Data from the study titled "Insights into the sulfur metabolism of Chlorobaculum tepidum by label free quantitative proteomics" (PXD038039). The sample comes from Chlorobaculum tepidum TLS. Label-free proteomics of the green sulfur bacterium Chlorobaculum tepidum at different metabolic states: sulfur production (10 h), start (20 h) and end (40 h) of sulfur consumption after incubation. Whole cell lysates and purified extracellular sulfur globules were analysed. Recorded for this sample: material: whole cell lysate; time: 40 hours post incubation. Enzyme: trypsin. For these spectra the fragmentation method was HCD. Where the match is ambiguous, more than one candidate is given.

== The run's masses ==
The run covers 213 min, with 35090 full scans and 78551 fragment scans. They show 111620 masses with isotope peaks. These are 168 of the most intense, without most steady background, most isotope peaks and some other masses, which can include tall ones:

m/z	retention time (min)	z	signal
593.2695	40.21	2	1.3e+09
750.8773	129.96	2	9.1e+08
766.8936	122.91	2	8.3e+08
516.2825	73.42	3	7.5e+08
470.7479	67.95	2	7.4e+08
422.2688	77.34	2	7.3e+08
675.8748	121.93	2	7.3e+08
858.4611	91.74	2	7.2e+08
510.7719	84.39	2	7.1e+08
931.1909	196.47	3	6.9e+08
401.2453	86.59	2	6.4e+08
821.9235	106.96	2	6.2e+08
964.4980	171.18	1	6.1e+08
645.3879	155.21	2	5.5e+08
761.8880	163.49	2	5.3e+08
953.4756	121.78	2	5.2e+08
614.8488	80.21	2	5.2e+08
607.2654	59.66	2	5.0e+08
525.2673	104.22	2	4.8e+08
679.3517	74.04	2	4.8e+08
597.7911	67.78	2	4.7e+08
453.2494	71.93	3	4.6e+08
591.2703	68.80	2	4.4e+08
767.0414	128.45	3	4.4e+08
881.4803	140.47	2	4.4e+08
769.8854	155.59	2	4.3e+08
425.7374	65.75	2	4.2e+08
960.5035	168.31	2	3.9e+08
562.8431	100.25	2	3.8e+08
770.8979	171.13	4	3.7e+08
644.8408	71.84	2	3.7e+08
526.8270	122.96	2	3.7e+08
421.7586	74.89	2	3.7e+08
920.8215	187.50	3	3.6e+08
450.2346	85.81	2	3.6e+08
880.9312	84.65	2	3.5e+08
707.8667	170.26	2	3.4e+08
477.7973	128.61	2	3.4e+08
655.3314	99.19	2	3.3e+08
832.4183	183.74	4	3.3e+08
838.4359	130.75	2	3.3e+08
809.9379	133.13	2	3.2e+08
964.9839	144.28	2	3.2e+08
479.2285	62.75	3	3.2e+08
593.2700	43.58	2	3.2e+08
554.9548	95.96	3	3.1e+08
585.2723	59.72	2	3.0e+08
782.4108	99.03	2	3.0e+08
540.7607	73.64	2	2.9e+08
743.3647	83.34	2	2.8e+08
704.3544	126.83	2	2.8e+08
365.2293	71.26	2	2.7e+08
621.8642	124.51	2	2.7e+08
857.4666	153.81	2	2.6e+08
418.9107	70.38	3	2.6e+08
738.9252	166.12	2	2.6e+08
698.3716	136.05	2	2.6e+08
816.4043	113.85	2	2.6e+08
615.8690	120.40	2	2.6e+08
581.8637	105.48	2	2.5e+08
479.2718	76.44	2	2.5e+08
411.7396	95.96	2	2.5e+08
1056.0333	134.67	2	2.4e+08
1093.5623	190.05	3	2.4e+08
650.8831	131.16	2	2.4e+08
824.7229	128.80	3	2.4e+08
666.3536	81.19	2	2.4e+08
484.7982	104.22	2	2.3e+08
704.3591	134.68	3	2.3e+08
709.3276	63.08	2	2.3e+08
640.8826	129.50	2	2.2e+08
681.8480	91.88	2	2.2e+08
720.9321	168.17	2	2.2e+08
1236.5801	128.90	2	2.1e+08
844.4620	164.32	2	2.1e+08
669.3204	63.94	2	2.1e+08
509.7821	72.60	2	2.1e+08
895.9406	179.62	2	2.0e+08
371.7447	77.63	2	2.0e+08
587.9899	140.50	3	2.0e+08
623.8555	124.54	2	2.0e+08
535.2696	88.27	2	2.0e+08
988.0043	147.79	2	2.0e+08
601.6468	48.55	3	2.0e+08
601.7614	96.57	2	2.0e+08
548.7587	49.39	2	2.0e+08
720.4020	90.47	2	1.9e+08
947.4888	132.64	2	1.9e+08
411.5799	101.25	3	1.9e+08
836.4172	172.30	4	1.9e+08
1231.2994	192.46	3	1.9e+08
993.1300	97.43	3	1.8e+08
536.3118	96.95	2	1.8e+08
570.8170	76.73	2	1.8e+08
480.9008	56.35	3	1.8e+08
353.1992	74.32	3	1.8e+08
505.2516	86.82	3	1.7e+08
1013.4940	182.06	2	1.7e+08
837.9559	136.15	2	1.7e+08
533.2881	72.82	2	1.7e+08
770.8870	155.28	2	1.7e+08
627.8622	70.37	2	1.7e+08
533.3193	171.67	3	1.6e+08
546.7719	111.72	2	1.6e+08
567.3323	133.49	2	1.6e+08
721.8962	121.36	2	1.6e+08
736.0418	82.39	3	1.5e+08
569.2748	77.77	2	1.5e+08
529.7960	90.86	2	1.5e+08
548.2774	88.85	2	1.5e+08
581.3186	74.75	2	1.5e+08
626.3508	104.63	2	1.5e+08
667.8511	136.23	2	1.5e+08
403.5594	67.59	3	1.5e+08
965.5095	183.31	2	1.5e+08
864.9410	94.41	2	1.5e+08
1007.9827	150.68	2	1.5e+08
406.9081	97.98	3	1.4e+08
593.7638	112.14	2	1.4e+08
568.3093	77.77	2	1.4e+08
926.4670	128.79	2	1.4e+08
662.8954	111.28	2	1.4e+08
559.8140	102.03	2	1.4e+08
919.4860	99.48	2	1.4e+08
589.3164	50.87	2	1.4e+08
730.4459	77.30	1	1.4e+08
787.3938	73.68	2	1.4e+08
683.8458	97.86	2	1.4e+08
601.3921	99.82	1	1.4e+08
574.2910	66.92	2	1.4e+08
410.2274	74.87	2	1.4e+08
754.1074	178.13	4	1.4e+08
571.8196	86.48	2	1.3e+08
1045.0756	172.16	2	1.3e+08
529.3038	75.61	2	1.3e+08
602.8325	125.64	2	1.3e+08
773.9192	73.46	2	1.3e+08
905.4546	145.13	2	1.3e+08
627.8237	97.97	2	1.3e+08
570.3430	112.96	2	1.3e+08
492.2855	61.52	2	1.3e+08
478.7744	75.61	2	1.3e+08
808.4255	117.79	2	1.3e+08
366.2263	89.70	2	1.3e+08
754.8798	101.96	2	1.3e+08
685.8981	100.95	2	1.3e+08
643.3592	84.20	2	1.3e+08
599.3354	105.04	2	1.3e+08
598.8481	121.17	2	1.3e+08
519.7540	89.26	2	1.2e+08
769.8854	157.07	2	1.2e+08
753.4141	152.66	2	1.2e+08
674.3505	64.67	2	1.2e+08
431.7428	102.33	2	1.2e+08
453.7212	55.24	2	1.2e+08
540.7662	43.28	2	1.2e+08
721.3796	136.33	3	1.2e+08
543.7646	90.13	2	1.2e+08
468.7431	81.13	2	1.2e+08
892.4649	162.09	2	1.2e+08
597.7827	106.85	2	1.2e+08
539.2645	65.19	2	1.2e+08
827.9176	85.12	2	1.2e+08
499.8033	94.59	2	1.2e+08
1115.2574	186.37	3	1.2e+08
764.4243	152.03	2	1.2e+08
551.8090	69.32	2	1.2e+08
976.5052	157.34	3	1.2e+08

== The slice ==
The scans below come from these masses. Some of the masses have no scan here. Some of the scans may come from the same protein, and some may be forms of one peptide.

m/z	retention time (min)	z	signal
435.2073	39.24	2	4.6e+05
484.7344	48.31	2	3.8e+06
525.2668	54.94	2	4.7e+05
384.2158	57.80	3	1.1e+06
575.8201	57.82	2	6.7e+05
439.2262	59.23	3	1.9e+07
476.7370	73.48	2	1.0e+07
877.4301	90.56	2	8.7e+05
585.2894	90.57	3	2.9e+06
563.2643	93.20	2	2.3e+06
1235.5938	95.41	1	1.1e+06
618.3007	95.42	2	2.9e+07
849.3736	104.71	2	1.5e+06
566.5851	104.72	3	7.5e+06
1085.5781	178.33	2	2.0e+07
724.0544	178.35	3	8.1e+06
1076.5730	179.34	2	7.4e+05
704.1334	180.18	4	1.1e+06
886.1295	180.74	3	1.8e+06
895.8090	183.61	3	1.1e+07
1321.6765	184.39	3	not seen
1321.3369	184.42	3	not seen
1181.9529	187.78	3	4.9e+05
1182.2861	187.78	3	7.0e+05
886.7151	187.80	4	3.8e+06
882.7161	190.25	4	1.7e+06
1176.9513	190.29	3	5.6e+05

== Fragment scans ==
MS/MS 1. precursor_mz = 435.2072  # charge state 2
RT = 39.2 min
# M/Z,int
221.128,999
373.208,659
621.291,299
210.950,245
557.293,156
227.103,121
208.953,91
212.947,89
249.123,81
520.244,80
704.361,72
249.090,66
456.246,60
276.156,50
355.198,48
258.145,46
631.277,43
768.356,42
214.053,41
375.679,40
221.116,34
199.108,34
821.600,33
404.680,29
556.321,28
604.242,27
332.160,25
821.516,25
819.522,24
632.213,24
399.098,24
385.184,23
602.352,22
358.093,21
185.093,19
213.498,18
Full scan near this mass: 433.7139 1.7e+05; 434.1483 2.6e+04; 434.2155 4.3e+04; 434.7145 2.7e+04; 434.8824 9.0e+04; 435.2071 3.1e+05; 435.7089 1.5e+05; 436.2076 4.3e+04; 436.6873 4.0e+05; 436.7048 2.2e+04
Fragment ions: 276.156 = y2; 373.208 = y3; 520.244 = y4; 621.291 = y5; 768.356 = y6; 249.123 = b2; 258.145 = y2-H2O; 355.198 = y3-H2O; 456.246 = y4-CH4SO; 557.293 = y5-CH4SO; 704.361 = y6-CH4SO; 375.679 = y6-H2O²⁺; 332.160 = b3-H2O; 221.128 = a2; 199.108 = internal-PE-CO; 227.103 = internal-PE; 249.090 = internal-TM[Oxidation]
Matches:
- TFTM[Oxidation]PEK 0.99

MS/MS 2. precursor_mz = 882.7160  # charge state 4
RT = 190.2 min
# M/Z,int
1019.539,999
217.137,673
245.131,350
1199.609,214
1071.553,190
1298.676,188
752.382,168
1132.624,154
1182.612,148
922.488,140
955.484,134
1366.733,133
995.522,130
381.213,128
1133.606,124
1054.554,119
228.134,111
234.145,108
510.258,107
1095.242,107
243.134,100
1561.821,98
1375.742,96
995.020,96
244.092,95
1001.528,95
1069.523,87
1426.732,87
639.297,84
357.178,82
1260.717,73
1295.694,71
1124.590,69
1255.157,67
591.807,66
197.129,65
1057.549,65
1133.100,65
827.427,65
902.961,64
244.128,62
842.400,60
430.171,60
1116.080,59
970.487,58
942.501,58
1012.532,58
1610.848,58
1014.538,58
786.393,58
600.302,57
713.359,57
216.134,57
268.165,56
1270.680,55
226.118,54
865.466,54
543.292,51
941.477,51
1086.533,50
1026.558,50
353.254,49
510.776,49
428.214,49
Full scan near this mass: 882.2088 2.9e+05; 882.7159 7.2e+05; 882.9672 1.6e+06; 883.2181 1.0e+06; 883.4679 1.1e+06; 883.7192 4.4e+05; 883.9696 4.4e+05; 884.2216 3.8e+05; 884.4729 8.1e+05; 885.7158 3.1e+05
Fragment ions: 234.145 = y2; 381.213 = y3; 510.258 = y4; 639.297 = y5; 752.382 = y6; 865.466 = y7; 922.488 = y8; 1019.539 = y9; 1132.624 = y10; 1260.717 = y11; 1375.742 = y12; 1561.821 = y13; 902.961 = y15²⁺; 995.020 = y17²⁺; 1014.538 = y26³⁺; 1057.549 = y27³⁺; 1095.242 = y28³⁺; 245.131 = b2; 942.501 = b8; 1071.553 = b9; 1199.609 = b10; 600.302 = b10²⁺; 1298.676 = b11; 1426.732 = b12; 1610.848 = b14; 1255.157 = b21²⁺; 216.134 = y2-H2O; 1001.528 = y9-H2O; 217.137 = a2; 1270.680 = a11; 228.134 = internal-QV; 243.134 = internal-LE; 244.092 = internal-NE; 244.128 = internal-DK; 268.165 = internal-LPG; 357.178 = internal-VEQ; 428.214 = internal-AINE; 430.171 = internal-NEW; 543.292 = internal-WDKL; 995.522 = y17²⁺ isotope
Matches:
- LMLEAERVEQVQLAINEWDKLPGILEEFSK 0.99

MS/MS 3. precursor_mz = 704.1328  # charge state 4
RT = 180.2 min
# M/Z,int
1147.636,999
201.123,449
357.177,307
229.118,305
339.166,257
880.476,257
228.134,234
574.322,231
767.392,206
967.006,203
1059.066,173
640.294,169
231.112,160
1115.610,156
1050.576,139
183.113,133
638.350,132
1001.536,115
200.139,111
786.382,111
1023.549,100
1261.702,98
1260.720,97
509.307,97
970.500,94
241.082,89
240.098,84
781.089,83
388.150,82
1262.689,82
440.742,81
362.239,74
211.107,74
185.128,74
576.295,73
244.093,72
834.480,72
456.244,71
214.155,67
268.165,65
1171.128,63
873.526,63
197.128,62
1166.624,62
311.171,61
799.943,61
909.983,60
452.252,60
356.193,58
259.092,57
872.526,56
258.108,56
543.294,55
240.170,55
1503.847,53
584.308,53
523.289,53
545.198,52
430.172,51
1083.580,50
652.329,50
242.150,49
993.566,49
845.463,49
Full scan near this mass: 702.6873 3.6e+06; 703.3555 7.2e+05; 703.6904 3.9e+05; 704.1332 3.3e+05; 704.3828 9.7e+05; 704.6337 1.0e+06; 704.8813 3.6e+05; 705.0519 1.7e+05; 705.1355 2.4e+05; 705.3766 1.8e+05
Fragment ions: 362.239 = y3; 509.307 = y4; 638.350 = y5; 767.392 = y6; 880.476 = y7; 440.742 = y7²⁺; 993.566 = y8; 1050.576 = y9; 1147.636 = y10; 574.322 = y10²⁺; 1260.720 = y11; 1503.847 = y13; 845.463 = y14²⁺; 909.983 = y15²⁺; 967.006 = y16²⁺; 1023.549 = y17²⁺; 1059.066 = y18²⁺; 1115.610 = y19²⁺; 229.118 = b2; 357.177 = b3; 456.244 = b4; 584.308 = b5; 1171.128 = y20-NH3²⁺; 211.107 = b2-H2O; 339.166 = b3-H2O; 201.123 = a2; 185.128 = internal-LA; 200.139 = internal-QV-CO; 214.155 = internal-QL-CO; 228.134 = internal-QV; 240.098 = internal-EQ-H2O; 241.082 = internal-EE-H2O; 242.150 = internal-QL; 244.093 = internal-NE; 258.108 = internal-EQ; 259.092 = internal-EE; 268.165 = internal-LPG; 356.193 = internal-QVQ; 430.172 = internal-NEW; 543.294 = internal-WDKL; 545.198 = internal-NEWD
Matches:
- VEQVQLAINEWDKLPGILEEFSKK 0.99

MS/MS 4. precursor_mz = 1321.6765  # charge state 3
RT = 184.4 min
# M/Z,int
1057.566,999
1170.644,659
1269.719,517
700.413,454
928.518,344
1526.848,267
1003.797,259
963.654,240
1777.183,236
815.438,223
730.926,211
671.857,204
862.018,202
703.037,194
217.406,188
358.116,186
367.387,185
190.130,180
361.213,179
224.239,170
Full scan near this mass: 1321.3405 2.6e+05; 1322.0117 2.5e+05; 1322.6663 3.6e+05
Fragment ions: 700.413 = y6; 815.438 = y7; 928.518 = y8; 1057.566 = y9; 1170.644 = y10; 1269.719 = y11; 1526.848 = y14
Matches:
- SAQDDEGIFLTKGEILGLSEESDGSLVIEIDNQLLGR selected as M+2 0.60

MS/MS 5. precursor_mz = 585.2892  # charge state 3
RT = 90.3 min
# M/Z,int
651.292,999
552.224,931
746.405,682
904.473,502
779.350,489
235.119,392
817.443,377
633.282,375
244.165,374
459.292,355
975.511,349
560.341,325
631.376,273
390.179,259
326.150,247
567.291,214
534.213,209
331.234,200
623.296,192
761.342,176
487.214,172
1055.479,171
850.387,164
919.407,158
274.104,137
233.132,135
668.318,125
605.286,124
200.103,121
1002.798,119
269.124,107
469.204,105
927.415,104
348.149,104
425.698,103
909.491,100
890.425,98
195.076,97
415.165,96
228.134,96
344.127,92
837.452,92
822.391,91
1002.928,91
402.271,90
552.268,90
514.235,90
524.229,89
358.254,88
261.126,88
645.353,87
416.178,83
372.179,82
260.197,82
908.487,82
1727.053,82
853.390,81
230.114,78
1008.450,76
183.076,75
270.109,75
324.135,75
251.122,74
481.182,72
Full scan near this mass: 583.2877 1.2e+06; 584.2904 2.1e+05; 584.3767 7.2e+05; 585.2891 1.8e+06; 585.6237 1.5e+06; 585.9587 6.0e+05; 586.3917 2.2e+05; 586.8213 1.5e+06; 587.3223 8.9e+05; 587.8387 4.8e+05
Fragment ions: 260.197 = y2; 331.234 = y3; 402.271 = y4; 459.292 = y5; 560.341 = y6; 631.376 = y7; 746.405 = y8; 817.443 = y9; 904.473 = y10; 975.511 = y11; 235.119 = b2; 481.182 = b4; 552.224 = b5; 651.292 = b6; 326.150 = b6²⁺; 779.350 = b7; 390.179 = b7²⁺; 850.387 = b8; 425.698 = b8²⁺; 1008.450 = b10; 348.149 = b3-H2O; 534.213 = b5-H2O; 633.282 = b6-H2O; 761.342 = b7-H2O; 919.407 = b9-H2O; 524.229 = a5; 623.296 = a6; 822.391 = a8; 200.103 = internal-QA; 228.134 = internal-VQ; 230.114 = internal-ASA; 274.104 = internal-SAD; 344.127 = internal-PMD; 415.165 = internal-PMDA; 514.235 = internal-PMDAV
Matches:
- HPMDAVQASADATGAALK 0.99

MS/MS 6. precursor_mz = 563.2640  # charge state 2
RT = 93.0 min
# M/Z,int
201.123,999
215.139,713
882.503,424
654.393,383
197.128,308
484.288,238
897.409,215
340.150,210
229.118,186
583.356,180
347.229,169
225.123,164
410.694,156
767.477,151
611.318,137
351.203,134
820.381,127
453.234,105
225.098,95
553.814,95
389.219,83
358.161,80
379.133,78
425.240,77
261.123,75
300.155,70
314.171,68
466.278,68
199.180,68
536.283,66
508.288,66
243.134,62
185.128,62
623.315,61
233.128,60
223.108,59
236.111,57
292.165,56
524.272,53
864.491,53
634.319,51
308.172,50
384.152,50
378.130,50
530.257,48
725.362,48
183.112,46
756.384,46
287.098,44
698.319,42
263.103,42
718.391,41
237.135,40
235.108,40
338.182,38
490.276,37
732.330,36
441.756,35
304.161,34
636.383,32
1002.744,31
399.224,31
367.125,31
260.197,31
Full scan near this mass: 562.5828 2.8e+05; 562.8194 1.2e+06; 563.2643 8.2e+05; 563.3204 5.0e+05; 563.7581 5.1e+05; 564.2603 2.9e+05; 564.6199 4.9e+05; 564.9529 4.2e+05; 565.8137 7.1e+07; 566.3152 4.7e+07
Fragment ions: 223.108 = y2; 351.203 = y3; 611.318 = y5; 725.362 = y6; 897.409 = y8; 229.118 = b2; 201.123 = a2; 287.098 = internal-GDN; 384.152 = internal-GDNP; 389.219 = internal-PYK
Matches:
- DIGDNPYKGF 0.99

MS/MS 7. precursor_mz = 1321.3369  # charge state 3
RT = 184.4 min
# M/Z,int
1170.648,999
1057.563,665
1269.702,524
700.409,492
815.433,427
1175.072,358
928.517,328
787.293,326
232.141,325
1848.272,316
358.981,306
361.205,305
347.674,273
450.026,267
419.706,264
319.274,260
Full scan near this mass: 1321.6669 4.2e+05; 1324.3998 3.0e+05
Fragment ions: 232.141 = y2; 700.409 = y6; 815.433 = y7; 928.517 = y8; 1057.563 = y9; 1170.648 = y10; 1269.702 = y11
Matches:
- SAQDDEGIFLTKGEILGLSEESDGSLVIEIDNQLLGR selected as M+1 0.60

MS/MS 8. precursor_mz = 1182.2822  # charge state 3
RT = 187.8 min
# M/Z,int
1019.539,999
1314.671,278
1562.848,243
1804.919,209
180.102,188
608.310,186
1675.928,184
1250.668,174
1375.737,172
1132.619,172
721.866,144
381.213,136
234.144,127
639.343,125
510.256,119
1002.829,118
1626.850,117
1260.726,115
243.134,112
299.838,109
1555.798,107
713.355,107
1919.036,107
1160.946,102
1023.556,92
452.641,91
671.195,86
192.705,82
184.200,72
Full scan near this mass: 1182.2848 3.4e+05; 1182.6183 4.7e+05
Fragment ions: 234.144 = y2; 381.213 = y3; 510.256 = y4; 1019.539 = y9; 1132.619 = y10; 1260.726 = y11; 1375.737 = y12; 1804.919 = y15; 608.310 = b10²⁺; 1314.671 = b11; 721.866 = b12²⁺; 1555.798 = b13; 1626.850 = b14; 1250.668 = b11-CH4SO; 713.355 = b12-NH3²⁺; 1562.848 = b14-CH4SO; 1675.928 = b15-CH4SO; 243.134 = internal-LE
Matches:
- LM[Oxidation]LEAERVEQVQLAINEWDKLPGILEEFSK selected as M+1 0.70
- LM[Oxidation]LEAERVEQVQLAIN[Deamidated]EWDKLPGILEEFSK 0.20

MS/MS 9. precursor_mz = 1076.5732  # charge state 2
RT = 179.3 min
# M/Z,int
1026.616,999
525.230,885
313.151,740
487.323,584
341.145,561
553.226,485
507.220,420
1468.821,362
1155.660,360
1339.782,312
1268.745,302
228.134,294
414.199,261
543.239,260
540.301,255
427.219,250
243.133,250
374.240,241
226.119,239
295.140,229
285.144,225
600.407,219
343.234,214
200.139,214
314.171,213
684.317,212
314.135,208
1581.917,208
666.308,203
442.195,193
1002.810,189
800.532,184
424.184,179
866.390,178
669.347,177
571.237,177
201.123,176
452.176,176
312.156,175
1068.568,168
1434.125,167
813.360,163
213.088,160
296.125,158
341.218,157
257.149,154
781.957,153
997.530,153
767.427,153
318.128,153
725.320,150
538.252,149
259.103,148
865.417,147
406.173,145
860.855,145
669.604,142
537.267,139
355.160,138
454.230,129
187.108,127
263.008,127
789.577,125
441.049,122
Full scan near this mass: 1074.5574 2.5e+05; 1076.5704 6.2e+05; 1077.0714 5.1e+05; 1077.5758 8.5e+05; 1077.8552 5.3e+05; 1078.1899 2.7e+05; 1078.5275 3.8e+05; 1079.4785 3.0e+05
Fragment ions: 374.240 = y3; 487.323 = y4; 600.407 = y5; 800.532 = y7; 1026.616 = y9; 1155.660 = y10; 1268.745 = y11; 1339.782 = y12; 1468.821 = y13; 1581.917 = y14; 213.088 = b2; 571.237 = b6; 684.317 = b7; 813.360 = b8; 553.226 = b6-H2O; 666.308 = b7-H2O; 866.390 = b9-H2O; 543.239 = a6; 296.125 = internal-PES-H2O; 314.135 = internal-PES; 314.171 = internal-IEA; 341.218 = internal-ILN; 427.219 = internal-PESL; 540.301 = internal-PESLI
Matches:
- [Glu->pyro-Glu]-ETSDGVIEALEPESLILNLK 0.30

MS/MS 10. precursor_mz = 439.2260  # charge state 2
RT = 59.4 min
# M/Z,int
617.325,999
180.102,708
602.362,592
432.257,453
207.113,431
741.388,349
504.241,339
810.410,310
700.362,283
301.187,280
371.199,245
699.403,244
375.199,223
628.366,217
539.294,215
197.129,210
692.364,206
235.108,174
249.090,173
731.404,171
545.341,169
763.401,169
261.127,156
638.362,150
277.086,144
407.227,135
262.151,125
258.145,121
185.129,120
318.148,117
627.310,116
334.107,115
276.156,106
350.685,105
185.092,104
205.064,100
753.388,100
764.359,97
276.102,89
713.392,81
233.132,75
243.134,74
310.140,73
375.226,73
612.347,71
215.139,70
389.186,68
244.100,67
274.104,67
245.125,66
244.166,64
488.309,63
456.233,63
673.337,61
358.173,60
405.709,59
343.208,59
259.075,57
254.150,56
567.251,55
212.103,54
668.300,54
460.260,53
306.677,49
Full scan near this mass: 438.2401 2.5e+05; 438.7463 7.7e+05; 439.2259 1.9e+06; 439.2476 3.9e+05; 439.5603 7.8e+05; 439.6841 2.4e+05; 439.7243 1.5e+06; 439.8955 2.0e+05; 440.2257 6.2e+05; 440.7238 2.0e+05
Fragment ions: 375.199 = y3; 504.241 = y4; 617.325 = y5; 764.359 = y6; 261.127 = b2; 358.173 = y3-NH3; 700.362 = y6-CH4SO; 197.129 = b2-CH4SO; 233.132 = a2; 407.227 = precursor-CH4SO²⁺
Matches:
- LM[Oxidation]LEAER 0.99
Another precursor seems to contribute: M[Oxidation]EGLGISR, 2+, precursor 439.72. Ions: 262.151 = y2; 277.086 = b2; 334.107 = b3; 432.257 = y4; 545.341 = y5; 602.362 = y6; 731.404 = y7

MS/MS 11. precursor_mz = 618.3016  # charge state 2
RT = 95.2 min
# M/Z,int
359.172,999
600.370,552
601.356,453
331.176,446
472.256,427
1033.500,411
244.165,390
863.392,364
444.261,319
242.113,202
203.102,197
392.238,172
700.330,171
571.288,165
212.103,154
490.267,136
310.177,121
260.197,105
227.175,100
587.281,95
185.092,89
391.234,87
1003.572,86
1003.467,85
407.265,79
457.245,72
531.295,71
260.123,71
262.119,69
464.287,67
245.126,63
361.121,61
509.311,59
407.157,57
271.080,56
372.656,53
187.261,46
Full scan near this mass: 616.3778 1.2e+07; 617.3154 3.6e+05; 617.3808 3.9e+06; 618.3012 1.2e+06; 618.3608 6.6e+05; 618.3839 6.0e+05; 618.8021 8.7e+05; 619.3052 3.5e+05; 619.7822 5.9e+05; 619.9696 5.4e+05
Fragment ions: 310.177 = y2; 457.245 = y3; 571.288 = y4; 700.330 = y5; 863.392 = y6; 1033.500 = y8; 203.102 = b2; 260.123 = b3; 185.092 = b2-H2O; 242.113 = b3-H2O; 407.157 = internal-YEN
Matches:
- TTGLYENFYK 0.99

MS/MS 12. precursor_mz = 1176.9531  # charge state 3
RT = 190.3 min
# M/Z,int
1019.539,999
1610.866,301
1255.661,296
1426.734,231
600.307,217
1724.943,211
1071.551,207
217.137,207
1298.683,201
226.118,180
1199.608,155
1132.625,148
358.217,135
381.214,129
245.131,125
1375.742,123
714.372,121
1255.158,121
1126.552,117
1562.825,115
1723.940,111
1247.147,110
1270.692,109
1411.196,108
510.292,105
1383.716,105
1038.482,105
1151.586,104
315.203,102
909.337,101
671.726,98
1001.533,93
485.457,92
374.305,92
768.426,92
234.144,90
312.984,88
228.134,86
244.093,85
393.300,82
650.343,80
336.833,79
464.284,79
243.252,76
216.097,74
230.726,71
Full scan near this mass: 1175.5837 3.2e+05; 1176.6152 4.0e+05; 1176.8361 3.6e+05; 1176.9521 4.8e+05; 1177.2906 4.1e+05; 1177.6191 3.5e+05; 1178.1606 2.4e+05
Fragment ions: 234.144 = y2; 381.214 = y3; 1019.539 = y9; 1132.625 = y10; 1375.742 = y12; 245.131 = b2; 358.217 = b3; 1071.551 = b9; 1199.608 = b10; 600.307 = b10²⁺; 1298.683 = b11; 1426.734 = b12; 1610.866 = b14; 1723.940 = b15; 1255.158 = b21²⁺; 1001.533 = y9-H2O; 217.137 = a2; 216.097 = internal-NE-CO; 228.134 = internal-QV; 244.093 = internal-NE; 510.292 = internal-PGILE; 1255.661 = b21²⁺ isotope; 1724.943 = b15 isotope
Matches:
- LMLEAERVEQVQLAINEWDKLPGILEEFSK selected as M+1 0.90

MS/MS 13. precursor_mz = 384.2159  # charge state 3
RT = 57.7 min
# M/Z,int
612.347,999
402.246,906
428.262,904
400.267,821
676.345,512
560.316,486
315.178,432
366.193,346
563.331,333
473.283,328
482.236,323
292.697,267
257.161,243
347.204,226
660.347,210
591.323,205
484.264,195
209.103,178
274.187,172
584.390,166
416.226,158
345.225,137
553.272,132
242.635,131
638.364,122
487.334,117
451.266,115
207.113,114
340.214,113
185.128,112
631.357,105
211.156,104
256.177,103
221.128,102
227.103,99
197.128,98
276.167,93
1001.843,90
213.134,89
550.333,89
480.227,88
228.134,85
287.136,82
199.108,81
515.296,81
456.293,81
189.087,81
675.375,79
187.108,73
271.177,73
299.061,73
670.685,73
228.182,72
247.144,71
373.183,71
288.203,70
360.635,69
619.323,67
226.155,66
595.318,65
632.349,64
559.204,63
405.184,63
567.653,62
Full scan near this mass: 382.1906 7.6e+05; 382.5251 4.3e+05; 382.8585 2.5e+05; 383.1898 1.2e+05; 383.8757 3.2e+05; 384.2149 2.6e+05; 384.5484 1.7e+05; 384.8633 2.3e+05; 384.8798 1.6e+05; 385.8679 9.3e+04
Fragment ions: 274.187 = y2; 345.225 = y3; 402.246 = y4; 473.283 = y5; 560.316 = y6; 315.178 = b3; 428.262 = b4; 591.323 = b5; 256.177 = y2-H2O; 257.161 = y2-NH3; 660.347 = b6-H2O; 366.193 = b7-H2O²⁺; 400.267 = a4; 563.331 = a5; 228.134 = internal-GAV; 287.136 = internal-SAGA
Matches:
- RTGIYSAGAVR 0.99

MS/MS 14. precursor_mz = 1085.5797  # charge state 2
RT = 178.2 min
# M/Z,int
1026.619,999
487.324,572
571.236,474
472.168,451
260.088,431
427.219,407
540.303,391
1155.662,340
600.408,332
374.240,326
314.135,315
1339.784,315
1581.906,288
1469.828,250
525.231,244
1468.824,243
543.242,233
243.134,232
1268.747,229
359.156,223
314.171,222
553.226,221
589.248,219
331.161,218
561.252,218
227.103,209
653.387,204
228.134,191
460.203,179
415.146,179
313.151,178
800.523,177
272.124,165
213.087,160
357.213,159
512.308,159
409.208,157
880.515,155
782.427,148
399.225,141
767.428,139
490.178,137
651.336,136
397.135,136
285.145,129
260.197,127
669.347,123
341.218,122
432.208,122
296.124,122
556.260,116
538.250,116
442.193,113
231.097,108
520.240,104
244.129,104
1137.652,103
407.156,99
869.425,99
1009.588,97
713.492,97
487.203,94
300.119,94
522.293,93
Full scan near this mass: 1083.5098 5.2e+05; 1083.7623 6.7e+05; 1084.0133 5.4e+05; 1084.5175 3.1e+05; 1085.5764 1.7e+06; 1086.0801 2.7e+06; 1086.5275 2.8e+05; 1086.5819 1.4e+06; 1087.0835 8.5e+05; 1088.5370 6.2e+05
Fragment ions: 260.197 = y2; 374.240 = y3; 487.324 = y4; 600.408 = y5; 713.492 = y6; 800.523 = y7; 1026.619 = y9; 1155.662 = y10; 1268.747 = y11; 1339.784 = y12; 1468.824 = y13; 1581.906 = y14; 231.097 = b2; 490.178 = b5; 589.248 = b6; 357.213 = y3-NH3; 1009.588 = y9-NH3; 1137.652 = y10-H2O; 213.087 = b2-H2O; 300.119 = b3-H2O; 415.146 = b4-H2O; 472.168 = b5-H2O; 571.236 = b6-H2O; 561.252 = a6; 227.103 = internal-EP; 228.134 = internal-LN; 243.134 = internal-IE; 260.088 = internal-SDG; 272.124 = internal-DGV; 296.124 = internal-PES-H2O; 314.135 = internal-PES; 314.171 = internal-IEA; 341.218 = internal-ILN; 359.156 = internal-SDGV; 399.225 = internal-GVIE; 427.219 = internal-PESL; 540.303 = internal-PESLI; 653.387 = internal-PESLIL; 1469.828 = y13 isotope
Matches:
- ETSDGVIEALEPESLILNLK 0.99

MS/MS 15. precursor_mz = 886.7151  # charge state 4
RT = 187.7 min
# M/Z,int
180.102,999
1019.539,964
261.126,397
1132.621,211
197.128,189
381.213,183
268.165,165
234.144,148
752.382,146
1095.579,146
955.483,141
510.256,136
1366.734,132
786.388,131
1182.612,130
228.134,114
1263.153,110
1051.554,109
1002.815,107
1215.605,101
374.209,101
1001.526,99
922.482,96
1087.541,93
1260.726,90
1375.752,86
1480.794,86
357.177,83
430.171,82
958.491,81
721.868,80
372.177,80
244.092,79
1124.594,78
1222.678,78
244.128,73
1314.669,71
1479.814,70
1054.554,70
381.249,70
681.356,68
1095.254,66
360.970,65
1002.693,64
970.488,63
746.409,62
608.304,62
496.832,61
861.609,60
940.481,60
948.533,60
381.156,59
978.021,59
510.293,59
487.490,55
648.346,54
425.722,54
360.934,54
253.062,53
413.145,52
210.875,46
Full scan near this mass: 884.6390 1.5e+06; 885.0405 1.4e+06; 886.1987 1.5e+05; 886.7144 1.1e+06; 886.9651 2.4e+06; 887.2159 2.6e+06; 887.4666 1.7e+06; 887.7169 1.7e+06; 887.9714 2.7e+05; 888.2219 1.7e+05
Relative to scan 2, this peptide measures about 16.00 Da heavier. Shared peaks include that scan's y4, y6, y8, y9, y10, y11, y12 and y28³⁺. Shifted by that mass, divided by the ion's charge: scan 2's b2 to 261.126, b8 to 958.491, b9 to 1087.541, b10 to 1215.605, b10²⁺ to 608.304.
Fragment ions: 234.144 = y2; 381.213 = y3; 510.256 = y4; 752.382 = y6; 922.482 = y8; 1019.539 = y9; 1132.621 = y10; 1260.726 = y11; 1375.752 = y12; 1051.554 = y18²⁺; 1095.254 = y28³⁺; 261.126 = b2; 374.209 = b3; 958.491 = b8; 1087.541 = b9; 1215.605 = b10; 608.304 = b10²⁺; 1314.669 = b11; 721.868 = b12²⁺; 1263.153 = b21²⁺; 1001.526 = y9-H2O; 197.128 = b2-CH4SO; 510.293 = b5-CH4SO; 940.481 = b8-H2O; 228.134 = internal-QV; 244.092 = internal-NE; 244.128 = internal-DK; 268.165 = internal-LPG; 357.177 = internal-VEQ; 372.177 = internal-LEE; 381.249 = internal-LPGI; 430.171 = internal-NEW; 1095.579 = y28³⁺ isotope
Matches:
- LM[Oxidation]LEAERVEQVQLAINEWDKLPGILEEFSK 0.99

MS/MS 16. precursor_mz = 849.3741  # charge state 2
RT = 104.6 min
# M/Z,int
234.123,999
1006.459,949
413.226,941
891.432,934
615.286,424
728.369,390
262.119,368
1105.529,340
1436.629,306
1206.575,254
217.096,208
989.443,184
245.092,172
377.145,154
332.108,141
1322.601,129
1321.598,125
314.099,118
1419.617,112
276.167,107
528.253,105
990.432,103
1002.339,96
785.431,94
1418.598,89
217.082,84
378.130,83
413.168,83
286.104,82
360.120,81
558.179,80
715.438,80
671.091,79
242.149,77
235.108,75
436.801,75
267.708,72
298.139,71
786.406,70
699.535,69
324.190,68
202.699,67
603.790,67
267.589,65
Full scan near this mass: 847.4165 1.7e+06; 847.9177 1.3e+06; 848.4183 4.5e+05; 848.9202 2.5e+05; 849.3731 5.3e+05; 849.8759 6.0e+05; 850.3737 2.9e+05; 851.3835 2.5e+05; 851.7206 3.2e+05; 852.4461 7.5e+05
Fragment ions: 276.167 = y2; 413.226 = y3; 528.253 = y4; 615.286 = y5; 728.369 = y6; 891.432 = y7; 1006.459 = y8; 1105.529 = y9; 1206.575 = y10; 603.790 = y10²⁺; 1321.598 = y11; 1436.629 = y12; 262.119 = b2; 377.145 = b3; 245.092 = b2-NH3; 360.120 = b3-NH3; 234.123 = a2; 217.082 = internal-DT; 314.099 = internal-DDT-H2O; 332.108 = internal-DDT; 378.130 = internal-FDD; 1322.601 = y11 isotope
Matches:
- NFDDTVDYLSDHTR 0.99

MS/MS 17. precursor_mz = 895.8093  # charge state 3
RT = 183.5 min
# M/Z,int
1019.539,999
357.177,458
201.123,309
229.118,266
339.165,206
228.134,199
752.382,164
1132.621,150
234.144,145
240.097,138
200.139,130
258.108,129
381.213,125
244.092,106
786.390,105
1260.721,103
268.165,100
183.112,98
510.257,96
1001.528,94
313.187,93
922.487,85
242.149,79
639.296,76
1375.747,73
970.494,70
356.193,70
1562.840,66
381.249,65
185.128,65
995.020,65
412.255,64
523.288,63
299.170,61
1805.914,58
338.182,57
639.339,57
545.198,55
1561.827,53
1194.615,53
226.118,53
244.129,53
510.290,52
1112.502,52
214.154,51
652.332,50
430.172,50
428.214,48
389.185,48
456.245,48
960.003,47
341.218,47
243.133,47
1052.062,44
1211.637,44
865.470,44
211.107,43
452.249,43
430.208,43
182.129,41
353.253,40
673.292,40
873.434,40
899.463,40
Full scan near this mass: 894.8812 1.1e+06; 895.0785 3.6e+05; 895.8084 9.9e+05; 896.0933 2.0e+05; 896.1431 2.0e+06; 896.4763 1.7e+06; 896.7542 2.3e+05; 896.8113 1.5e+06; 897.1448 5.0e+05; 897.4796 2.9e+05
Against scan 3, the neutral mass is about 128.10 Da lighter. Recurring here: that scan's b2, b3 and b4. Shifted by that mass: that scan's y3 to 234.144 (y2 here), y4 to 381.213 (y3 here), y5 to 510.257 (y4 here), y6 to 639.296 (y5 here), y7 to 752.382 (y6 here).
Fragment ions: 234.144 = y2; 381.213 = y3; 510.257 = y4; 639.296 = y5; 752.382 = y6; 865.470 = y7; 922.487 = y8; 1019.539 = y9; 1132.621 = y10; 1260.721 = y11; 1375.747 = y12; 1561.827 = y13; 995.020 = y17²⁺; 229.118 = b2; 357.177 = b3; 456.245 = b4; 1001.528 = y9-H2O; 211.107 = b2-H2O; 339.165 = b3-H2O; 201.123 = a2; 185.128 = internal-LA; 200.139 = internal-QV-CO; 214.154 = internal-QL-CO; 228.134 = internal-QV; 240.097 = internal-EQ-H2O; 242.149 = internal-QL; 243.133 = internal-LE; 244.092 = internal-NE; 244.129 = internal-DK; 258.108 = internal-EQ; 268.165 = internal-LPG; 299.170 = internal-AIN; 313.187 = internal-QLA; 341.218 = internal-VQL; 356.193 = internal-QVQ; 381.249 = internal-LPGI; 412.255 = internal-VQLA; 428.214 = internal-AINE; 430.172 = internal-NEW; 430.208 = internal-WDK; 510.290 = internal-PGILE; 545.198 = internal-NEWD; 1562.840 = y13 isotope
Matches:
- VEQVQLAINEWDKLPGILEEFSK 0.99

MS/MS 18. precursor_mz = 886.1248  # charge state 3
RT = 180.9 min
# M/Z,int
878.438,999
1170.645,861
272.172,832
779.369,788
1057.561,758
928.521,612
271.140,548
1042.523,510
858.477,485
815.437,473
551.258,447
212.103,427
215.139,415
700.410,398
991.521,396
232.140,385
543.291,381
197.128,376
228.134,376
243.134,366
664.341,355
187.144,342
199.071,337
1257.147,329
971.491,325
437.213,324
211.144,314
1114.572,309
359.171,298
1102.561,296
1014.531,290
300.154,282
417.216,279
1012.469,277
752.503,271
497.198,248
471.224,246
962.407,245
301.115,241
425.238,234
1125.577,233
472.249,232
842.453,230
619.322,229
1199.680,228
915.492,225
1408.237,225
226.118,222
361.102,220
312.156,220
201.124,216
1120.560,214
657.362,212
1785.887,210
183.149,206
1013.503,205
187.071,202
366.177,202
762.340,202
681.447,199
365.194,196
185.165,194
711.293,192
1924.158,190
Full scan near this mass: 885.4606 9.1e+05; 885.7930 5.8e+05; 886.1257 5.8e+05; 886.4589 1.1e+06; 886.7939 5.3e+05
Fragment ions: 232.140 = y2; 700.410 = y6; 815.437 = y7; 928.521 = y8; 1057.561 = y9; 1170.645 = y10; 187.071 = b2; 300.154 = b3
Matches:
- GEILGLSEESDGSLVIEIDNQLLGR 0.90

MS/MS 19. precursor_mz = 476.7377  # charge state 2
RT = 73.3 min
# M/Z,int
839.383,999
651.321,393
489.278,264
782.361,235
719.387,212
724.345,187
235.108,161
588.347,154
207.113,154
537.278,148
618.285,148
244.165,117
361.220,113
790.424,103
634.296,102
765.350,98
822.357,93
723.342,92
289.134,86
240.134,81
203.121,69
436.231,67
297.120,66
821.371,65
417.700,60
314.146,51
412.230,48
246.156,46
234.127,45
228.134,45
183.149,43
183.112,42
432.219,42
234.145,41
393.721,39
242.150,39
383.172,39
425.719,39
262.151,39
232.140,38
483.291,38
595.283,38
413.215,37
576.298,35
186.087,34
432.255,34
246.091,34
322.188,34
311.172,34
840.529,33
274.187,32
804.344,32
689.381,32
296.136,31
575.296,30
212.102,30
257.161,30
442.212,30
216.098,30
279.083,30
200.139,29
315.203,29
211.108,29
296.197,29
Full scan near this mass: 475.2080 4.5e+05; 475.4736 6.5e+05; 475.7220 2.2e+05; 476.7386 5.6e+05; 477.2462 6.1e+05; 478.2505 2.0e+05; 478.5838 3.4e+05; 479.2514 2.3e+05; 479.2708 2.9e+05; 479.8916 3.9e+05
Fragment ions: 322.188 = y2; 436.231 = y3; 537.278 = y4; 651.321 = y5; 782.361 = y6; 839.383 = y7; 634.296 = y5-NH3; 383.172 = y6-NH3²⁺; 821.371 = y7-H2O; 822.357 = y7-NH3; 216.098 = internal-NT; 246.091 = internal-MN
Matches:
- IGMNTNFR 0.99

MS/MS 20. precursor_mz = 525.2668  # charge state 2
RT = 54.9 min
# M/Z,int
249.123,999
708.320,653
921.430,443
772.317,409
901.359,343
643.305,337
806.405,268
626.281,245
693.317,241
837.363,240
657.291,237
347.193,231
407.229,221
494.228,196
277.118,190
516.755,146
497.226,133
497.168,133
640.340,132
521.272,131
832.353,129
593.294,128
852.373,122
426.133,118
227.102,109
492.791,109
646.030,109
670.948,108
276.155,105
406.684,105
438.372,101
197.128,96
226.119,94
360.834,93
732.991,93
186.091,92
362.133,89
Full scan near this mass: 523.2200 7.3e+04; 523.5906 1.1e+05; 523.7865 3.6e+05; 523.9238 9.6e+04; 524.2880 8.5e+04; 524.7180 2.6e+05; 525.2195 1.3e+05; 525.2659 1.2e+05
Fragment ions: 407.229 = y3; 521.272 = y4; 693.317 = y6; 806.405 = y7; 921.430 = y8; 643.305 = b6; 226.119 = b2-H2O; 227.102 = b2-NH3; 626.281 = b6-NH3; 516.755 = precursor-NH3²⁺
Matches:
- KDIGDNPYK 0.99

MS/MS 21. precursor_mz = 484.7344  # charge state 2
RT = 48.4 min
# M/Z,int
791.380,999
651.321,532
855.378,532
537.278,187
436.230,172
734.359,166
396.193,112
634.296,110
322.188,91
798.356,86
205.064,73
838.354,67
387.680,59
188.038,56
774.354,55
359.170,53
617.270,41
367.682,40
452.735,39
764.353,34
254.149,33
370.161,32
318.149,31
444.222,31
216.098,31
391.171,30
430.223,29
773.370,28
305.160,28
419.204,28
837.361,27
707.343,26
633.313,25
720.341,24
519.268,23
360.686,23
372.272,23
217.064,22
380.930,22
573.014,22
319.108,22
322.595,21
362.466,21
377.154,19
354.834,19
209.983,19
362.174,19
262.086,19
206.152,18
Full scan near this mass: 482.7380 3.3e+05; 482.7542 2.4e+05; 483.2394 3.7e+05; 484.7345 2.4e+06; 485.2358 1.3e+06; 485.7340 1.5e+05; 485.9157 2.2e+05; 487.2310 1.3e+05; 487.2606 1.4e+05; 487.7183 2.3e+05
Compared with scan 19, the neutral mass is about 15.99 Da heavier. Recurring here: that scan's y2, y3, y4 and y5. Shifted by that mass: scan 19's y6 to 798.356, y7 to 855.378.
Fragment ions: 322.188 = y2; 436.230 = y3; 537.278 = y4; 651.321 = y5; 798.356 = y6; 855.378 = y7; 318.149 = b3; 305.160 = y2-NH3; 419.204 = y3-NH3; 519.268 = y4-H2O; 633.313 = y5-H2O; 634.296 = y5-NH3; 734.359 = y6-CH4SO; 391.171 = y6-NH3²⁺; 791.380 = y7-CH4SO; 837.361 = y7-H2O; 838.354 = y7-NH3; 254.149 = b3-CH4SO; 452.735 = precursor-CH4SO²⁺; 205.064 = internal-GM[Oxidation]; 216.098 = internal-NT; 262.086 = internal-M[Oxidation]N; 319.108 = internal-GM[Oxidation]N
Matches:
- IGM[Oxidation]NTNFR 0.99

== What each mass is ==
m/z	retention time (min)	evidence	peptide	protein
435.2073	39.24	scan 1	TFTM[Oxidation]PEK	DUF1997 domain-containing protein (Q8KG46)
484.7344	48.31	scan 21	IGM[Oxidation]NTNFR	Heterodisulfide reductase, subunit A/hydrogenase, delta subunit, putative (Q8KE25)
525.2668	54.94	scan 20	KDIGDNPYK	Heterodisulfide reductase, subunit A/hydrogenase, delta subunit, putative (Q8KE25)
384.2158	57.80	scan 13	RTGIYSAGAVR	Heterodisulfide reductase, subunit A/hydrogenase, delta subunit, putative (Q8KE25)
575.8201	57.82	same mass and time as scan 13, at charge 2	RTGIYSAGAVR	Heterodisulfide reductase, subunit A/hydrogenase, delta subunit, putative (Q8KE25)
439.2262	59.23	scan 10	LM[Oxidation]LEAER	Heterodisulfide reductase, subunit A/hydrogenase, delta subunit, putative (Q8KE25)
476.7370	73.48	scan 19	IGMNTNFR	Heterodisulfide reductase, subunit A/hydrogenase, delta subunit, putative (Q8KE25)
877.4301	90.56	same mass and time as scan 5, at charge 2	HPMDAVQASADATGAALK	Heterodisulfide reductase, subunit A/hydrogenase, delta subunit, putative (Q8KE25)
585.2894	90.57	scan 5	HPMDAVQASADATGAALK	Heterodisulfide reductase, subunit A/hydrogenase, delta subunit, putative (Q8KE25)
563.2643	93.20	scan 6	DIGDNPYKGF	Heterodisulfide reductase, subunit A/hydrogenase, delta subunit, putative (Q8KE25)
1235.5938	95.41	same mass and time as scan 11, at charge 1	TTGLYENFYK	Heterodisulfide reductase, subunit A/hydrogenase, delta subunit, putative (Q8KE25)
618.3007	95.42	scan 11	TTGLYENFYK	Heterodisulfide reductase, subunit A/hydrogenase, delta subunit, putative (Q8KE25)
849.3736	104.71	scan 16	NFDDTVDYLSDHTR	DUF1997 domain-containing protein (Q8KG46)
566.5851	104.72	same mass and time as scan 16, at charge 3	NFDDTVDYLSDHTR	DUF1997 domain-containing protein (Q8KG46)
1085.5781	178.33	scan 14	ETSDGVIEALEPESLILNLK	Heterodisulfide reductase, subunit A/hydrogenase, delta subunit, putative (Q8KE25)
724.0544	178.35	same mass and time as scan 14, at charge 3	ETSDGVIEALEPESLILNLK	Heterodisulfide reductase, subunit A/hydrogenase, delta subunit, putative (Q8KE25)
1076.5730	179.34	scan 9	[Glu->pyro-Glu]-ETSDGVIEALEPESLILNLK (only a guess)	Heterodisulfide reductase, subunit A/hydrogenase, delta subunit, putative (Q8KE25), if the peptide is right
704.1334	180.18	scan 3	VEQVQLAINEWDKLPGILEEFSKK	Heterodisulfide reductase, subunit A/hydrogenase, delta subunit, putative (Q8KE25)
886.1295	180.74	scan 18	GEILGLSEESDGSLVIEIDNQLLGR	Heterodisulfide reductase, subunit A/hydrogenase, delta subunit, putative (Q8KE25)
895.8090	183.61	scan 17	VEQVQLAINEWDKLPGILEEFSK	Heterodisulfide reductase, subunit A/hydrogenase, delta subunit, putative (Q8KE25)
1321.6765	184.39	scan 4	SAQDDEGIFLTKGEILGLSEESDGSLVIEIDNQLLGR selected as M+2 (uncertain)	Heterodisulfide reductase, subunit A/hydrogenase, delta subunit, putative (Q8KE25), if the peptide is right
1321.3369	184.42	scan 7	SAQDDEGIFLTKGEILGLSEESDGSLVIEIDNQLLGR selected as M+1 (uncertain)	Heterodisulfide reductase, subunit A/hydrogenase, delta subunit, putative (Q8KE25), if the peptide is right
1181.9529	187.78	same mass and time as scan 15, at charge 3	LM[Oxidation]LEAERVEQVQLAINEWDKLPGILEEFSK	Heterodisulfide reductase, subunit A/hydrogenase, delta subunit, putative (Q8KE25)
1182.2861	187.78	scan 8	LM[Oxidation]LEAERVEQVQLAINEWDKLPGILEEFSK selected as M+1 (uncertain)	Heterodisulfide reductase, subunit A/hydrogenase, delta subunit, putative (Q8KE25)
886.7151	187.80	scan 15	LM[Oxidation]LEAERVEQVQLAINEWDKLPGILEEFSK	Heterodisulfide reductase, subunit A/hydrogenase, delta subunit, putative (Q8KE25)
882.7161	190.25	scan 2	LMLEAERVEQVQLAINEWDKLPGILEEFSK	Heterodisulfide reductase, subunit A/hydrogenase, delta subunit, putative (Q8KE25)
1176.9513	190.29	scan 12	LMLEAERVEQVQLAINEWDKLPGILEEFSK selected as M+1	Heterodisulfide reductase, subunit A/hydrogenase, delta subunit, putative (Q8KE25)

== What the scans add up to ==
- Scans 1 and 16: 2 peptides of DUF1997 domain-containing protein (CT0122, Q8KG46). These scans cover residues 19-32 and 118-124 of its 204 residues.
- Scans 2, 3, 5, 6, 8, 10, 11, 12, 13, 14, 15, 17, 18, 19, 20 and 21: 12 peptides of Heterodisulfide reductase, subunit A/hydrogenase, delta subunit, putative (CT0867, Q8KE25). These scans cover residues 354-363, 376-400, 441-460, 488-516, 639-646, 708-738 and 740-750 of its 750 residues. Scans 4, 7 and 9 may belong here too.